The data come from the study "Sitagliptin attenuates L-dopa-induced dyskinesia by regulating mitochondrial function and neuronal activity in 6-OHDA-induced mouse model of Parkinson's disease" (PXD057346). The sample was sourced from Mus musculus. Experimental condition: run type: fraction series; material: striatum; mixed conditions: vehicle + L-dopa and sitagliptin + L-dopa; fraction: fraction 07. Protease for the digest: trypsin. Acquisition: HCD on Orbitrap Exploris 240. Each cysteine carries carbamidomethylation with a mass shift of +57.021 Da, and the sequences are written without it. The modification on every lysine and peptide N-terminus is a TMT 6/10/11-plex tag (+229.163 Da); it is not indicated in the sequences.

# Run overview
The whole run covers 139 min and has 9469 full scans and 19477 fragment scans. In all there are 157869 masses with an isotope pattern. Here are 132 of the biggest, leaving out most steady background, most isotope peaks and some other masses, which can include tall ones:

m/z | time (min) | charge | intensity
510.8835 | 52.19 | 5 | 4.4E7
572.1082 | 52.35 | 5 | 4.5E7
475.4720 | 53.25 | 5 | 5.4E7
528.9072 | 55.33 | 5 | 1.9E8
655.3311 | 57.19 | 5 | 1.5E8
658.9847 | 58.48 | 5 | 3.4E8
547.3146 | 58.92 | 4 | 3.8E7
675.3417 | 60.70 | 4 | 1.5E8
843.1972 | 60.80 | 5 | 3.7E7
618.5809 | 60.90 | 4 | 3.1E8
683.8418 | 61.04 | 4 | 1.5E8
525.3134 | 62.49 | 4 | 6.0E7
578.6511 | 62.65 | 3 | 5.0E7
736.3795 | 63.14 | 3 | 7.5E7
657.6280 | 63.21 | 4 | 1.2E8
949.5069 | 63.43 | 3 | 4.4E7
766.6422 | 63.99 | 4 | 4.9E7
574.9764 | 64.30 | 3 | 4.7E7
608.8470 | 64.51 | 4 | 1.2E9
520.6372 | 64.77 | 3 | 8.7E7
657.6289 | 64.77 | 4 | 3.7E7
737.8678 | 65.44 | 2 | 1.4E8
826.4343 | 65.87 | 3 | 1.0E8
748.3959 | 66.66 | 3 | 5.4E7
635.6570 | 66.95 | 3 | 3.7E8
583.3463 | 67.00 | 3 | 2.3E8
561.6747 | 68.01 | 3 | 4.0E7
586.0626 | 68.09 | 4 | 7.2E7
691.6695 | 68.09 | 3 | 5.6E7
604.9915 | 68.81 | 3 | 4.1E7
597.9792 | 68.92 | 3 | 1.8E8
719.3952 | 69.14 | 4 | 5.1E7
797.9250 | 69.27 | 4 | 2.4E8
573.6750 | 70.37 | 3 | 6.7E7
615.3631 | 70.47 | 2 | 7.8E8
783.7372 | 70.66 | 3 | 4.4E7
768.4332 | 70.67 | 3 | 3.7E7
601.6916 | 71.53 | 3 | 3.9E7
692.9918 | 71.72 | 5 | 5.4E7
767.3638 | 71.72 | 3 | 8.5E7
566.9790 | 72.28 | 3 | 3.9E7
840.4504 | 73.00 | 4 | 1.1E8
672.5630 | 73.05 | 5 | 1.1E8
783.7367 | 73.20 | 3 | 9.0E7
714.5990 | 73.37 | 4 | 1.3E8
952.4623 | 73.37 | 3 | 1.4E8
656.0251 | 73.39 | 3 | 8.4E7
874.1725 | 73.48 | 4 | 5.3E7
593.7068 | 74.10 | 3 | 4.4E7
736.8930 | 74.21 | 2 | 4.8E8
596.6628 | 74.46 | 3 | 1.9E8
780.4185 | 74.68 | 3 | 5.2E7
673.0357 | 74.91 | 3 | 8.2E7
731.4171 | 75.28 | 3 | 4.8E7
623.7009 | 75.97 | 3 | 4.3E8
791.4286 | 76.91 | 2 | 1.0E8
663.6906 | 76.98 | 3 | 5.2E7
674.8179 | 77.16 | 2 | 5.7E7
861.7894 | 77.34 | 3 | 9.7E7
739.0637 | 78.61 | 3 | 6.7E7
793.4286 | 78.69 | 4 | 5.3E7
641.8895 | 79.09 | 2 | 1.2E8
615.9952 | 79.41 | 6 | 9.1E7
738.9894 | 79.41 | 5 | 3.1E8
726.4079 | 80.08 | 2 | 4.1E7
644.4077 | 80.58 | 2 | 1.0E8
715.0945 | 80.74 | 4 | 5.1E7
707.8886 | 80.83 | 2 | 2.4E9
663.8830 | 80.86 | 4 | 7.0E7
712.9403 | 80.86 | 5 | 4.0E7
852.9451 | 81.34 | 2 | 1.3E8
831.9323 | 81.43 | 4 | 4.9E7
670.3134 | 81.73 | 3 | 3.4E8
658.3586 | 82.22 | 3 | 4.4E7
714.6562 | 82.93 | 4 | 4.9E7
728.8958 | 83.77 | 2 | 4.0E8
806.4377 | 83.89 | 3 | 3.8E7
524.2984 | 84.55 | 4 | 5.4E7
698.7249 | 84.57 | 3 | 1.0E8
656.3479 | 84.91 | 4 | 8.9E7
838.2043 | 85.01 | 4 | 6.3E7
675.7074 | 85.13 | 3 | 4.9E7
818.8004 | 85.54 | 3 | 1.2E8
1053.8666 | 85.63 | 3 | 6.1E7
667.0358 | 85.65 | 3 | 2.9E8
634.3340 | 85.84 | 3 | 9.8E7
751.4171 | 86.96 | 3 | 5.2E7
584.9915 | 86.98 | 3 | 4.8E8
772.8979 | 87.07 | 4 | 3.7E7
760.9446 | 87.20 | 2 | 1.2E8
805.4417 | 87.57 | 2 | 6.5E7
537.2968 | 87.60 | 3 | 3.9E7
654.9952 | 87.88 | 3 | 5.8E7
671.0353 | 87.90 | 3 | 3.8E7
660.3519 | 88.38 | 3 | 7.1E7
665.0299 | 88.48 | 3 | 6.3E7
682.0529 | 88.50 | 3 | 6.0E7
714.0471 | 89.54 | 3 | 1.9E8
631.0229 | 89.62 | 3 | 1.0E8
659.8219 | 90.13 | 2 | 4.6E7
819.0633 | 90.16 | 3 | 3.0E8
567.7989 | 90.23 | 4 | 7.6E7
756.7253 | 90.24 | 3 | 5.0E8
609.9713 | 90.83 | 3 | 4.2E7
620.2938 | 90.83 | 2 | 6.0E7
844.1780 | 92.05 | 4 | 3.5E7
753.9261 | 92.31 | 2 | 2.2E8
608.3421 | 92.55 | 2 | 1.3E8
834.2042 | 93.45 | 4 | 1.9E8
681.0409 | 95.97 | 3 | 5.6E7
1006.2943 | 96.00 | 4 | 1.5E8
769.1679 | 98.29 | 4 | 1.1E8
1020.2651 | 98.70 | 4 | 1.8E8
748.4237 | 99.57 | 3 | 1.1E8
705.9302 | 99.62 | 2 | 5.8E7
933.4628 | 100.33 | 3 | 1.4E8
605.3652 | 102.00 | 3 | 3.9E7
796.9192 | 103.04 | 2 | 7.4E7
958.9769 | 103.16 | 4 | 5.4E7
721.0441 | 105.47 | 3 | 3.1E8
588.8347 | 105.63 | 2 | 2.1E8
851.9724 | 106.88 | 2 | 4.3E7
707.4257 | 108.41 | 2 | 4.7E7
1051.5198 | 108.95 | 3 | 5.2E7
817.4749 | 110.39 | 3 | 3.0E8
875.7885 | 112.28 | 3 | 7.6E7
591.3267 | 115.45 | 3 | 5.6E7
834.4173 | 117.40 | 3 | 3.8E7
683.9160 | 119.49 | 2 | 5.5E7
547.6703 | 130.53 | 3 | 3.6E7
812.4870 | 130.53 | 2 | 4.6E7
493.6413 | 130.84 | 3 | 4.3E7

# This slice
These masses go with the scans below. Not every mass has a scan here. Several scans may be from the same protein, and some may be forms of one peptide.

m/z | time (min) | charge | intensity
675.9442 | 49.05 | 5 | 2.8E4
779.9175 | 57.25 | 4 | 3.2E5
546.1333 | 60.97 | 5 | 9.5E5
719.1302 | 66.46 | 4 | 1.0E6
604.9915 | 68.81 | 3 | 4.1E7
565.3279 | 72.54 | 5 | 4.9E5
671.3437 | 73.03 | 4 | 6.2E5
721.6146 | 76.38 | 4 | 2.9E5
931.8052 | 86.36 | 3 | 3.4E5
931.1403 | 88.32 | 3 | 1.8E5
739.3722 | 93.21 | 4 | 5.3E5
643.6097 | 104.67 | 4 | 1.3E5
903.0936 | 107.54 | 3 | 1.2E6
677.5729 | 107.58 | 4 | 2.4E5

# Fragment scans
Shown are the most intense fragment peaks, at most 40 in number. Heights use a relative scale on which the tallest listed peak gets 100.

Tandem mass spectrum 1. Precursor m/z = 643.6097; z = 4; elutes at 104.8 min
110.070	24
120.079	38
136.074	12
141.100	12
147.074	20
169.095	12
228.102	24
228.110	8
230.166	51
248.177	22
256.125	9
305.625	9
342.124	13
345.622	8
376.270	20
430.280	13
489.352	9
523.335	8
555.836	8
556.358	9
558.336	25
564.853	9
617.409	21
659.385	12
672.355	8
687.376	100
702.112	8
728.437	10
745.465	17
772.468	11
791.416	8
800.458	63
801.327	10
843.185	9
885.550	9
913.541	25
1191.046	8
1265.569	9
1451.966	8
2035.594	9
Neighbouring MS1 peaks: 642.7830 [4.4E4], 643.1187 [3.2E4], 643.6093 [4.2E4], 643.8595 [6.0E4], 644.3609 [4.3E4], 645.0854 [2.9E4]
Peptide call: TVQELLPASFGPEDLQKIQ
Estimated confidence: probable
Protein: Cytidine deaminase (Cda, P56389)
Annotation:
110.070	24 <unknown>
120.079	38 <imm(F)>
136.074	12 <unknown>
141.100	12 <PA-CO internal>
147.074	20 <y1>
169.095	12 <PA internal>
228.102	24 <unknown>
228.110	8 <unknown>
230.166	51 <whole tag>
248.177	22 <unknown>
256.125	9 <PAS internal>
305.625	9 <unknown>
342.124	13 <PED internal>
345.622	8 <unknown>
376.270	20 <unknown>
430.280	13 <b2>
489.352	9 <unknown>
523.335	8 <unknown>
555.836	8 <unknown>
556.358	9 <unknown>
558.336	25 <b3>
564.853	9 <unknown>
617.409	21 <y3>
659.385	12 <a4>
672.355	8 <unknown>
687.376	100 <b4>
702.112	8 <unknown>
728.437	10 <y4-NH3>
745.465	17 <y4>
772.468	11 <a5>
791.416	8 <unknown>
800.458	63 <b5>
801.327	10 <unknown>
843.185	9 <unknown>
885.550	9 <a6>
913.541	25 <b6>
1191.046	8 <unknown>
1265.569	9 <unknown>
1451.966	8 <unknown>
2035.594	9 <unknown>

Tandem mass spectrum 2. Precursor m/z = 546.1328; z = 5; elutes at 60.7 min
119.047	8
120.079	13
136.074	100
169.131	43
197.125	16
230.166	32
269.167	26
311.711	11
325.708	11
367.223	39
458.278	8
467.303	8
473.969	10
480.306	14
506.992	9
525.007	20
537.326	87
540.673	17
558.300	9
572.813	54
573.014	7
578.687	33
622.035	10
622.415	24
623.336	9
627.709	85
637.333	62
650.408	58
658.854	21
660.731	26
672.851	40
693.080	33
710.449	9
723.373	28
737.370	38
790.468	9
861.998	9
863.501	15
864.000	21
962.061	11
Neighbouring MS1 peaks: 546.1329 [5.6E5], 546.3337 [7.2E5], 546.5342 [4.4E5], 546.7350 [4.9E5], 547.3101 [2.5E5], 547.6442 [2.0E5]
Peptide call: HLGLPVFNTVKEAKEK
Estimated confidence: secure
Protein: Succinate--CoA ligase [ADP/GDP-forming] subunit alpha, mitochondrial (Suclg1, Q9WUM5)
Annotation:
119.047	8 <unknown>
120.079	13 <imm(F)>
136.074	100 <unknown>
169.131	43 <PV-CO internal>
197.125	16 <PV internal>
230.166	32 <whole tag>
269.167	26 <b3(2+)>
311.711	11 <unknown>
325.708	11 <b4(2+)>
367.223	39 <b1>
458.278	8 <unknown>
467.303	8 <y4(2+)>
473.969	10 <y6(3+)>
480.306	14 <b2>
506.992	9 <y7(3+)>
525.007	20 <unknown>
537.326	87 <b3>
540.673	17 <y8(3+)>
558.300	9 <unknown>
572.813	54 <unknown>
573.014	7 <unknown>
578.687	33 <y9(3+)>
622.035	10 <unknown>
622.415	24 <a4>
623.336	9 <unknown>
627.709	85 <y10(3+)>
637.333	62 <unknown>
650.408	58 <b4>
658.854	21 <unknown>
660.731	26 <y11(3+)>
672.851	40 <unknown>
693.080	33 <y12(3+)>
710.449	9 <y6(2+)>
723.373	28 <unknown>
737.370	38 <unknown>
790.468	9 <unknown>
861.998	9 <unknown>
863.501	15 <unknown>
864.000	21 <unknown>
962.061	11 <unknown>

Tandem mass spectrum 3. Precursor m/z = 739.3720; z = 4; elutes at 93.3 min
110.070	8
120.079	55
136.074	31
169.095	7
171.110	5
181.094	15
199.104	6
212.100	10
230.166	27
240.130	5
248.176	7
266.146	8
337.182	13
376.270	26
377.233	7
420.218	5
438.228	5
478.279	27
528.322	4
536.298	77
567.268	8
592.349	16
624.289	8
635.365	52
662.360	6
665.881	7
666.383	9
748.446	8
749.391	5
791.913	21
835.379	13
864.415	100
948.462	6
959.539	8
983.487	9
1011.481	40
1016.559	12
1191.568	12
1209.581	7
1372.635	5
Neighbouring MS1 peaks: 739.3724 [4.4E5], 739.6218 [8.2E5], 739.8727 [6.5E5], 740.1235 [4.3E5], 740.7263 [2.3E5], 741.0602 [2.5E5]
Peptide call: FTPSSDFPTYPPAATEGPNIVCK
Estimated confidence: secure
Protein: E3 ubiquitin-protein ligase RNF34 (Rnf34, Q99KR6)
Annotation:
110.070	8 <unknown>
120.079	55 <imm(F)>
136.074	31 <imm(Y)>
169.095	7 <PA internal>
171.110	5 <TP-CO internal>
181.094	15 <TP-H2O internal>
199.104	6 <TP internal>
212.100	10 <PN internal>
230.166	27 <whole tag>
240.130	5 <PAA internal>
248.176	7 <unknown>
266.146	8 <PPA internal>
337.182	13 <PPAA internal>
376.270	26 <y1>
377.233	7 <b1>
420.218	5 <unknown>
438.228	5 <PPAAT internal>
478.279	27 <b2>
528.322	4 <unknown>
536.298	77 <y2>
567.268	8 <PPAATE internal>
592.349	16 <unknown>
624.289	8 <unknown>
635.365	52 <y3>
662.360	6 <b4>
665.881	7 <unknown>
666.383	9 <unknown>
748.446	8 <y4>
749.391	5 <b5>
791.913	21 <y13(2+)>
835.379	13 <unknown>
864.415	100 <b6>
948.462	6 <unknown>
959.539	8 <y6>
983.487	9 <a7>
1011.481	40 <b7>
1016.559	12 <y7>
1191.568	12 <b9-H2O>
1209.581	7 <b9>
1372.635	5 <b10>

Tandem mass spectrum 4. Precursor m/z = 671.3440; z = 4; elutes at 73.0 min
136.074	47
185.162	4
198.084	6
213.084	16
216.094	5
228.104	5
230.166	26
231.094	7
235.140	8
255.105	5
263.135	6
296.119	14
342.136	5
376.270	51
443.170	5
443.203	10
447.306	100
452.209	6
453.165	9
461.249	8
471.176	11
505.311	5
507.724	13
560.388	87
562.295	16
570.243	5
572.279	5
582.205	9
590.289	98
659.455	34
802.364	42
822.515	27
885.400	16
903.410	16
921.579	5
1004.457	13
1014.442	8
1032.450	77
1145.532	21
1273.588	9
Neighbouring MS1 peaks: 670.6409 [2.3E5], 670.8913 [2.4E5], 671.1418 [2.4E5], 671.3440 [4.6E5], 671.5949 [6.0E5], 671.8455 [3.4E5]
Peptide call: unassigned

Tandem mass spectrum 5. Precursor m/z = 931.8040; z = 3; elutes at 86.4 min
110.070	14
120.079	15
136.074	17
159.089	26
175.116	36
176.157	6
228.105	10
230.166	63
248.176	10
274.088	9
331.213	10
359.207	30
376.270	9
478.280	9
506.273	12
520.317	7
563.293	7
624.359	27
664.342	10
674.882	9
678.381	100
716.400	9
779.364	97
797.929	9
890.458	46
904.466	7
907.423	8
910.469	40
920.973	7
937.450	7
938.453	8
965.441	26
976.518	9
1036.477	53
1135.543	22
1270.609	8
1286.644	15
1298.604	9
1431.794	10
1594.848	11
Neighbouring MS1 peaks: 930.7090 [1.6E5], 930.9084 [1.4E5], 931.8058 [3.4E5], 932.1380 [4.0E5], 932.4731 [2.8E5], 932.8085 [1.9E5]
Peptide call: EFGTDWAVYM(+15.99)TKPDGTFVVR
Estimated confidence: secure
Protein: Cytidine deaminase (Cda, P56389)
Annotation:
110.070	14 <unknown>
120.079	15 <imm(F)>
136.074	17 <imm(Y)>
159.089	26 <imm(W)>
175.116	36 <y1>
176.157	6 <unknown>
228.105	10 <unknown>
230.166	63 <whole tag>
248.176	10 <unknown>
274.088	9 <unknown>
331.213	10 <a1>
359.207	30 <b1>
376.270	9 <unknown>
478.280	9 <a2>
506.273	12 <b2>
520.317	7 <y4>
563.293	7 <b3>
624.359	27 <y9(2+)>
664.342	10 <b4>
674.882	9 <y10(2+)>
678.381	100 <y6>
716.400	9 <unknown>
779.364	97 <b5>
797.929	9 <unknown>
890.458	46 <y8>
904.466	7 <unknown>
907.423	8 <unknown>
910.469	40 <p-CH4SO(3+)>
920.973	7 <unknown>
937.450	7 <a6>
938.453	8 <unknown>
965.441	26 <b6>
976.518	9 <unknown>
1036.477	53 <b7>
1135.543	22 <b8>
1270.609	8 <a9>
1286.644	15 <unknown>
1298.604	9 <b9>
1431.794	10 <y11-CH4SO>
1594.848	11 <y12-CH4SO>

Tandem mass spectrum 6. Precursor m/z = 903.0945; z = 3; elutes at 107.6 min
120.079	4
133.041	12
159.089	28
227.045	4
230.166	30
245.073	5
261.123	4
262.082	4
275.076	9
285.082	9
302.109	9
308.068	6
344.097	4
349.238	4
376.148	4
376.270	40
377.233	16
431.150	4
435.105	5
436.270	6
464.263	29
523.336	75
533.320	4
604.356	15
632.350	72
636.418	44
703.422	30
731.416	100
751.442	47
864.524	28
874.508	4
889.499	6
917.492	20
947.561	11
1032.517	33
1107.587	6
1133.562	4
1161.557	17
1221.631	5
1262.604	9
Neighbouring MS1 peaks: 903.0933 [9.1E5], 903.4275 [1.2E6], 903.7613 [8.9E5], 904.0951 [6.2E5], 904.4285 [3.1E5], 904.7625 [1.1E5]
Peptide call: FSPAVWDETCNCM(+15.99)LDIFK
Estimated confidence: secure
Protein: Brefeldin A-inhibited guanine nucleotide-exchange protein 2 (Arfgef2, A2A5R2)
Annotation:
120.079	4 <imm(F)>
133.041	12 <imm(C(cam))>
159.089	28 <imm(W)>
227.045	4 <unknown>
230.166	30 <whole tag>
245.073	5 <DE internal>
261.123	4 <M(+15.99)L internal>
262.082	4 <TC internal>
275.076	9 <CN internal>
285.082	9 <unknown>
302.109	9 <WD internal>
308.068	6 <CM(+15.99) internal>
344.097	4 <unknown>
349.238	4 <a1>
376.148	4 <M(+15.99)LD internal>
376.270	40 <y1>
377.233	16 <b1>
431.150	4 <WDE internal>
435.105	5 <CNC internal>
436.270	6 <a2>
464.263	29 <b2>
523.336	75 <y2>
533.320	4 <a3>
604.356	15 <a4>
632.350	72 <b4>
636.418	44 <y3>
703.422	30 <a5>
731.416	100 <b5>
751.442	47 <y4>
864.524	28 <y5>
874.508	4 <unknown>
889.499	6 <a6>
917.492	20 <b6>
947.561	11 <y6-CH4SO>
1032.517	33 <b7>
1107.587	6 <y7-CH4SO>
1133.562	4 <a8>
1161.557	17 <b8>
1221.631	5 <y8-CH4SO>
1262.604	9 <b9>

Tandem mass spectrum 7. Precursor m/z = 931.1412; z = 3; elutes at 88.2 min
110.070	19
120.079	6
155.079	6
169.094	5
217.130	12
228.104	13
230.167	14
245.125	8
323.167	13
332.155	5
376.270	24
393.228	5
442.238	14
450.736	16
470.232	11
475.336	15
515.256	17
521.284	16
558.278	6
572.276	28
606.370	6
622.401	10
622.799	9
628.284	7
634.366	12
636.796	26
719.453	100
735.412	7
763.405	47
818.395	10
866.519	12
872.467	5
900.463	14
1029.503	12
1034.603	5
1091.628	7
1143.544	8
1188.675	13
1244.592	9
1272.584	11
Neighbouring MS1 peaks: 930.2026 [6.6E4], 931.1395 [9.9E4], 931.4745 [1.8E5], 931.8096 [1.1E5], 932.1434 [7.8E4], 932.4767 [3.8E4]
Peptide call: YQLEHENEPFSPGPAFPFVK
Estimated confidence: secure
Protein: Cytosolic 5'-nucleotidase 1A (Nt5c1a, A3KFX0)
Annotation:
110.070	19 <imm(H)>
120.079	6 <imm(F)>
155.079	6 <PG internal>
169.094	5 <PA internal>
217.130	12 <PF-CO internal>
228.104	13 <unknown>
230.167	14 <whole tag>
245.125	8 <PF internal>
323.167	13 <PGPA internal>
332.155	5 <PFS internal>
376.270	24 <y1>
393.228	5 <b1>
442.238	14 <unknown>
450.736	16 <b5(2+)>
470.232	11 <PGPAF internal>
475.336	15 <y2>
515.256	17 <b6(2+)>
521.284	16 <b2>
558.278	6 <unknown>
572.276	28 <b7(2+)>
606.370	6 <a3>
622.401	10 <y3>
622.799	9 <unknown>
628.284	7 <b8-NH3(2+)>
634.366	12 <b3>
636.796	26 <b8(2+)>
719.453	100 <y4>
735.412	7 <a4>
763.405	47 <b4>
818.395	10 <unknown>
866.519	12 <y5>
872.467	5 <a5>
900.463	14 <b5>
1029.503	12 <b6>
1034.603	5 <y7>
1091.628	7 <y8>
1143.544	8 <b7>
1188.675	13 <y9>
1244.592	9 <a8>
1272.584	11 <b8>

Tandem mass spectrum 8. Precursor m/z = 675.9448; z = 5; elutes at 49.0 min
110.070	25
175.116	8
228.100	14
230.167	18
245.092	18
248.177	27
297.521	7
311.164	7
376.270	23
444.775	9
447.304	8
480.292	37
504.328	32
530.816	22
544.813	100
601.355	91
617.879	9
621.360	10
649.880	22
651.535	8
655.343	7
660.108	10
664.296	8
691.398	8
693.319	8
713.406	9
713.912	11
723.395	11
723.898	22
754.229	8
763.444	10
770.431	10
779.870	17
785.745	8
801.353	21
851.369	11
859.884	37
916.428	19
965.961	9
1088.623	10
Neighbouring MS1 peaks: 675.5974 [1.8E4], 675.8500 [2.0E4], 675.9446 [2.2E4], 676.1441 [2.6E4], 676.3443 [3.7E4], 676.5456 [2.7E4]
Peptide call: TKEAAELPM(+15.99)VICGNKNDHSELCR
Estimated confidence: secure
Protein: GTP-binding protein Rhes (Rasd2, P63032)
Annotation:
110.070	25 <imm(H)>
175.116	8 <y1>
228.100	14 <unknown>
230.167	18 <whole tag>
245.092	18 <PM(+15.99) internal>
248.177	27 <unknown>
297.521	7 <unknown>
311.164	7 <unknown>
376.270	23 <unknown>
444.775	9 <b4(2+)>
447.304	8 <unknown>
480.292	37 <b5(2+)>
504.328	32 <unknown>
530.816	22 <unknown>
544.813	100 <b6(2+)>
601.355	91 <b7(2+)>
617.879	9 <unknown>
621.360	10 <unknown>
649.880	22 <b8(2+)>
651.535	8 <unknown>
655.343	7 <unknown>
660.108	10 <unknown>
664.296	8 <y5>
691.398	8 <unknown>
693.319	8 <y15(3+)>
713.406	9 <unknown>
713.912	11 <unknown>
723.395	11 <b9(2+)>
723.898	22 <unknown>
754.229	8 <unknown>
763.444	10 <unknown>
770.431	10 <unknown>
779.870	17 <y11(2+)>
785.745	8 <unknown>
801.353	21 <y6>
851.369	11 <y12-NH3(2+)>
859.884	37 <y12(2+)>
916.428	19 <y13(2+)>
965.961	9 <y14(2+)>
1088.623	10 <b6>

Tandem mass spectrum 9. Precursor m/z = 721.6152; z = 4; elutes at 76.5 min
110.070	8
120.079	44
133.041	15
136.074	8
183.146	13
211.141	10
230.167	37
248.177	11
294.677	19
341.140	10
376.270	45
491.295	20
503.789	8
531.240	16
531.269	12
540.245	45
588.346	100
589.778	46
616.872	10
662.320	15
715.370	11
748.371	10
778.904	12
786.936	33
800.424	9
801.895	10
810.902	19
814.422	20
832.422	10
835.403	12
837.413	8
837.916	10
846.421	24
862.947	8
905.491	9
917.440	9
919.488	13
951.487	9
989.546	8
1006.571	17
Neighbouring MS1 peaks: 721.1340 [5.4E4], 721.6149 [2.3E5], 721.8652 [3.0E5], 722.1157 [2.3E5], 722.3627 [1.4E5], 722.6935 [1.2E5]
Peptide call: VFEEM(+15.99)ASRQPISAPLFSCPDK
Estimated confidence: probable
Protein: Glucocorticoid-induced transcript 1 protein (Glcci1, Q8K3I9)
Annotation:
110.070	8 <unknown>
120.079	44 <imm(F)>
133.041	15 <imm(C(cam))>
136.074	8 <unknown>
183.146	13 <PI-CO internal>
211.141	10 <PI internal>
230.167	37 <whole tag>
248.177	11 <unknown>
294.677	19 <y3(2+)>
341.140	10 <unknown>
376.270	45 <y1>
491.295	20 <y2>
503.789	8 <unknown>
531.240	16 <unknown>
531.269	12 <unknown>
540.245	45 <unknown>
588.346	100 <y3>
589.778	46 <b8-NH3(2+)>
616.872	10 <unknown>
662.320	15 <b9(2+)>
715.370	11 <unknown>
748.371	10 <y4>
778.904	12 <unknown>
786.936	33 <unknown>
800.424	9 <unknown>
801.895	10 <b12-H2O(2+)>
810.902	19 <b12(2+)>
814.422	20 <unknown>
832.422	10 <unknown>
835.403	12 <y5>
837.413	8 <b13-H2O(2+)>
837.916	10 <b13-NH3(2+)>
846.421	24 <b13(2+)>
862.947	8 <unknown>
905.491	9 <unknown>
917.440	9 <unknown>
919.488	13 <unknown>
951.487	9 <b15(2+)>
989.546	8 <unknown>
1006.571	17 <unknown>

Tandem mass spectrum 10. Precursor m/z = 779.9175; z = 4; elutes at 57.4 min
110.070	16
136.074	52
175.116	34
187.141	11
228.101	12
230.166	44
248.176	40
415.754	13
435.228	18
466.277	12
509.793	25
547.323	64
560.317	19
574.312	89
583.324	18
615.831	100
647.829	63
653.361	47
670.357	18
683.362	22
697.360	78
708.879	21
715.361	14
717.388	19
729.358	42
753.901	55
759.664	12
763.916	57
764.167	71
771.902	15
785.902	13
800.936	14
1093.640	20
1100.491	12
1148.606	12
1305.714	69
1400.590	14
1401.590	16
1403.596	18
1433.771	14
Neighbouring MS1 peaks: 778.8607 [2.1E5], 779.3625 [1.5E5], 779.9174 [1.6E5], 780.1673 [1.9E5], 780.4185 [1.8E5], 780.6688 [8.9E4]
Peptide call: KGGETSEM(+15.99)YLIQPDTSIKPYR
Estimated confidence: secure
Protein: Fibrinogen beta chain (Fgb, Q8K0E8)
Annotation:
110.070	16 <unknown>
136.074	52 <imm(Y)>
175.116	34 <y1>
187.141	11 <unknown>
228.101	12 <unknown>
230.166	44 <whole tag>
248.176	40 <unknown>
415.754	13 <b4(2+)>
435.228	18 <y3>
466.277	12 <b5(2+)>
509.793	25 <b6(2+)>
547.323	64 <y7(2+)>
560.317	19 <unknown>
574.312	89 <b7(2+)>
583.324	18 <unknown>
615.831	100 <unknown>
647.829	63 <b8(2+)>
653.361	47 <y9(2+)>
670.357	18 <unknown>
683.362	22 <unknown>
697.360	78 <unknown>
708.879	21 <y10-NH3(2+)>
715.361	14 <unknown>
717.388	19 <y10(2+)>
729.358	42 <b9(2+)>
753.901	55 <unknown>
759.664	12 <unknown>
763.916	57 <p-CH4SO(4+)>
764.167	71 <p-CH4SO(4+) iso1>
771.902	15 <unknown>
785.902	13 <b10(2+)>
800.936	14 <unknown>
1093.640	20 <y7>
1100.491	12 <unknown>
1148.606	12 <unknown>
1305.714	69 <y9>
1400.590	14 <unknown>
1401.590	16 <unknown>
1403.596	18 <unknown>
1433.771	14 <y10>

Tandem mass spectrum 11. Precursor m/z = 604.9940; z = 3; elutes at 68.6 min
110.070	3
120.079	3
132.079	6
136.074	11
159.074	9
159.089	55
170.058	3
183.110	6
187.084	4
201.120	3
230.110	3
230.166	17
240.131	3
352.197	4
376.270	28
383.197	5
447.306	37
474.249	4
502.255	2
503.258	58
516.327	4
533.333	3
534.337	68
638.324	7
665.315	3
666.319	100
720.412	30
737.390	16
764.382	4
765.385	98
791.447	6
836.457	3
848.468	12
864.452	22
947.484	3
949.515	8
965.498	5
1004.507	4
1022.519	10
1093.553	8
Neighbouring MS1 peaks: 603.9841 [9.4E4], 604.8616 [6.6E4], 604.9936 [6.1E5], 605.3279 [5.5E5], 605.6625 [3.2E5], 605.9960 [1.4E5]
Peptide call: SADYVVTGAWSAK
Estimated confidence: secure
Protein: Phosphoserine aminotransferase (Psat1, Q99K85)
Annotation:
110.070	3 <unknown>
120.079	3 <unknown>
132.079	6 <unknown>
136.074	11 <imm(Y)>
159.074	9 <TG internal>
159.089	55 <imm(W)>
170.058	3 <unknown>
183.110	6 <VT-H2O internal>
187.084	4 <unknown>
201.120	3 <VT internal>
230.110	3 <TGA internal>
230.166	17 <whole tag>
240.131	3 <unknown>
352.197	4 <y4-NH3(2+)>
376.270	28 <y1>
383.197	5 <unknown>
447.306	37 <y2>
474.249	4 <unknown>
502.255	2 <unknown>
503.258	58 <b3>
516.327	4 <y3-H2O>
533.333	3 <unknown>
534.337	68 <y3>
638.324	7 <a4>
665.315	3 <unknown>
666.319	100 <b4>
720.412	30 <y4>
737.390	16 <a5>
764.382	4 <unknown>
765.385	98 <b5>
791.447	6 <y5>
836.457	3 <a6>
848.468	12 <y6>
864.452	22 <b6>
947.484	3 <b7-H2O>
949.515	8 <y7>
965.498	5 <b7>
1004.507	4 <b8-H2O>
1022.519	10 <b8>
1093.553	8 <b9>

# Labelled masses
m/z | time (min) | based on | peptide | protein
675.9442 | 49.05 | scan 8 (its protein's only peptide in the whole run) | TKEAAELPM(+15.99)VICGNKNDHSELCR | Rasd2 (rests on one peptide)
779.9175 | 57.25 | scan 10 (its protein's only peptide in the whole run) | KGGETSEM(+15.99)YLIQPDTSIKPYR | Fgb (rests on one peptide)
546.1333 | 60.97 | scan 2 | HLGLPVFNTVKEAKEK | Suclg1
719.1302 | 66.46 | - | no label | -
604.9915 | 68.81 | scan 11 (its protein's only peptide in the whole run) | SADYVVTGAWSAK | Psat1 (rests on one peptide)
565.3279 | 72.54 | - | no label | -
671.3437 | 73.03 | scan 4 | no label | -
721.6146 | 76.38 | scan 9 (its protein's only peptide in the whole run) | VFEEM(+15.99)ASRQPISAPLFSCPDK | Glcci1 (rests on one peptide)
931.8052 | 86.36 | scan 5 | EFGTDWAVYM(+15.99)TKPDGTFVVR | Cda
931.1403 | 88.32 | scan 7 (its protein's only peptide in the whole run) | YQLEHENEPFSPGPAFPFVK | Nt5c1a (rests on one peptide)
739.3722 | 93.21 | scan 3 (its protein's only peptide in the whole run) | FTPSSDFPTYPPAATEGPNIVCK | Rnf34 (rests on one peptide)
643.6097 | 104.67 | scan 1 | TVQELLPASFGPEDLQKIQ | Cda
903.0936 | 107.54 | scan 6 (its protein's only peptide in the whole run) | FSPAVWDETCNCM(+15.99)LDIFK | Arfgef2 (rests on one peptide)
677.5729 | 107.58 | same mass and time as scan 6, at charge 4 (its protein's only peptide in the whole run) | FSPAVWDETCNCM(+15.99)LDIFK | Arfgef2 (rests on one peptide)

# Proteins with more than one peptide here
- Scans 1 and 5: 2 peptides of Cytidine deaminase (Cda, P56389). These scans cover residues 108-146 of its 146 residues.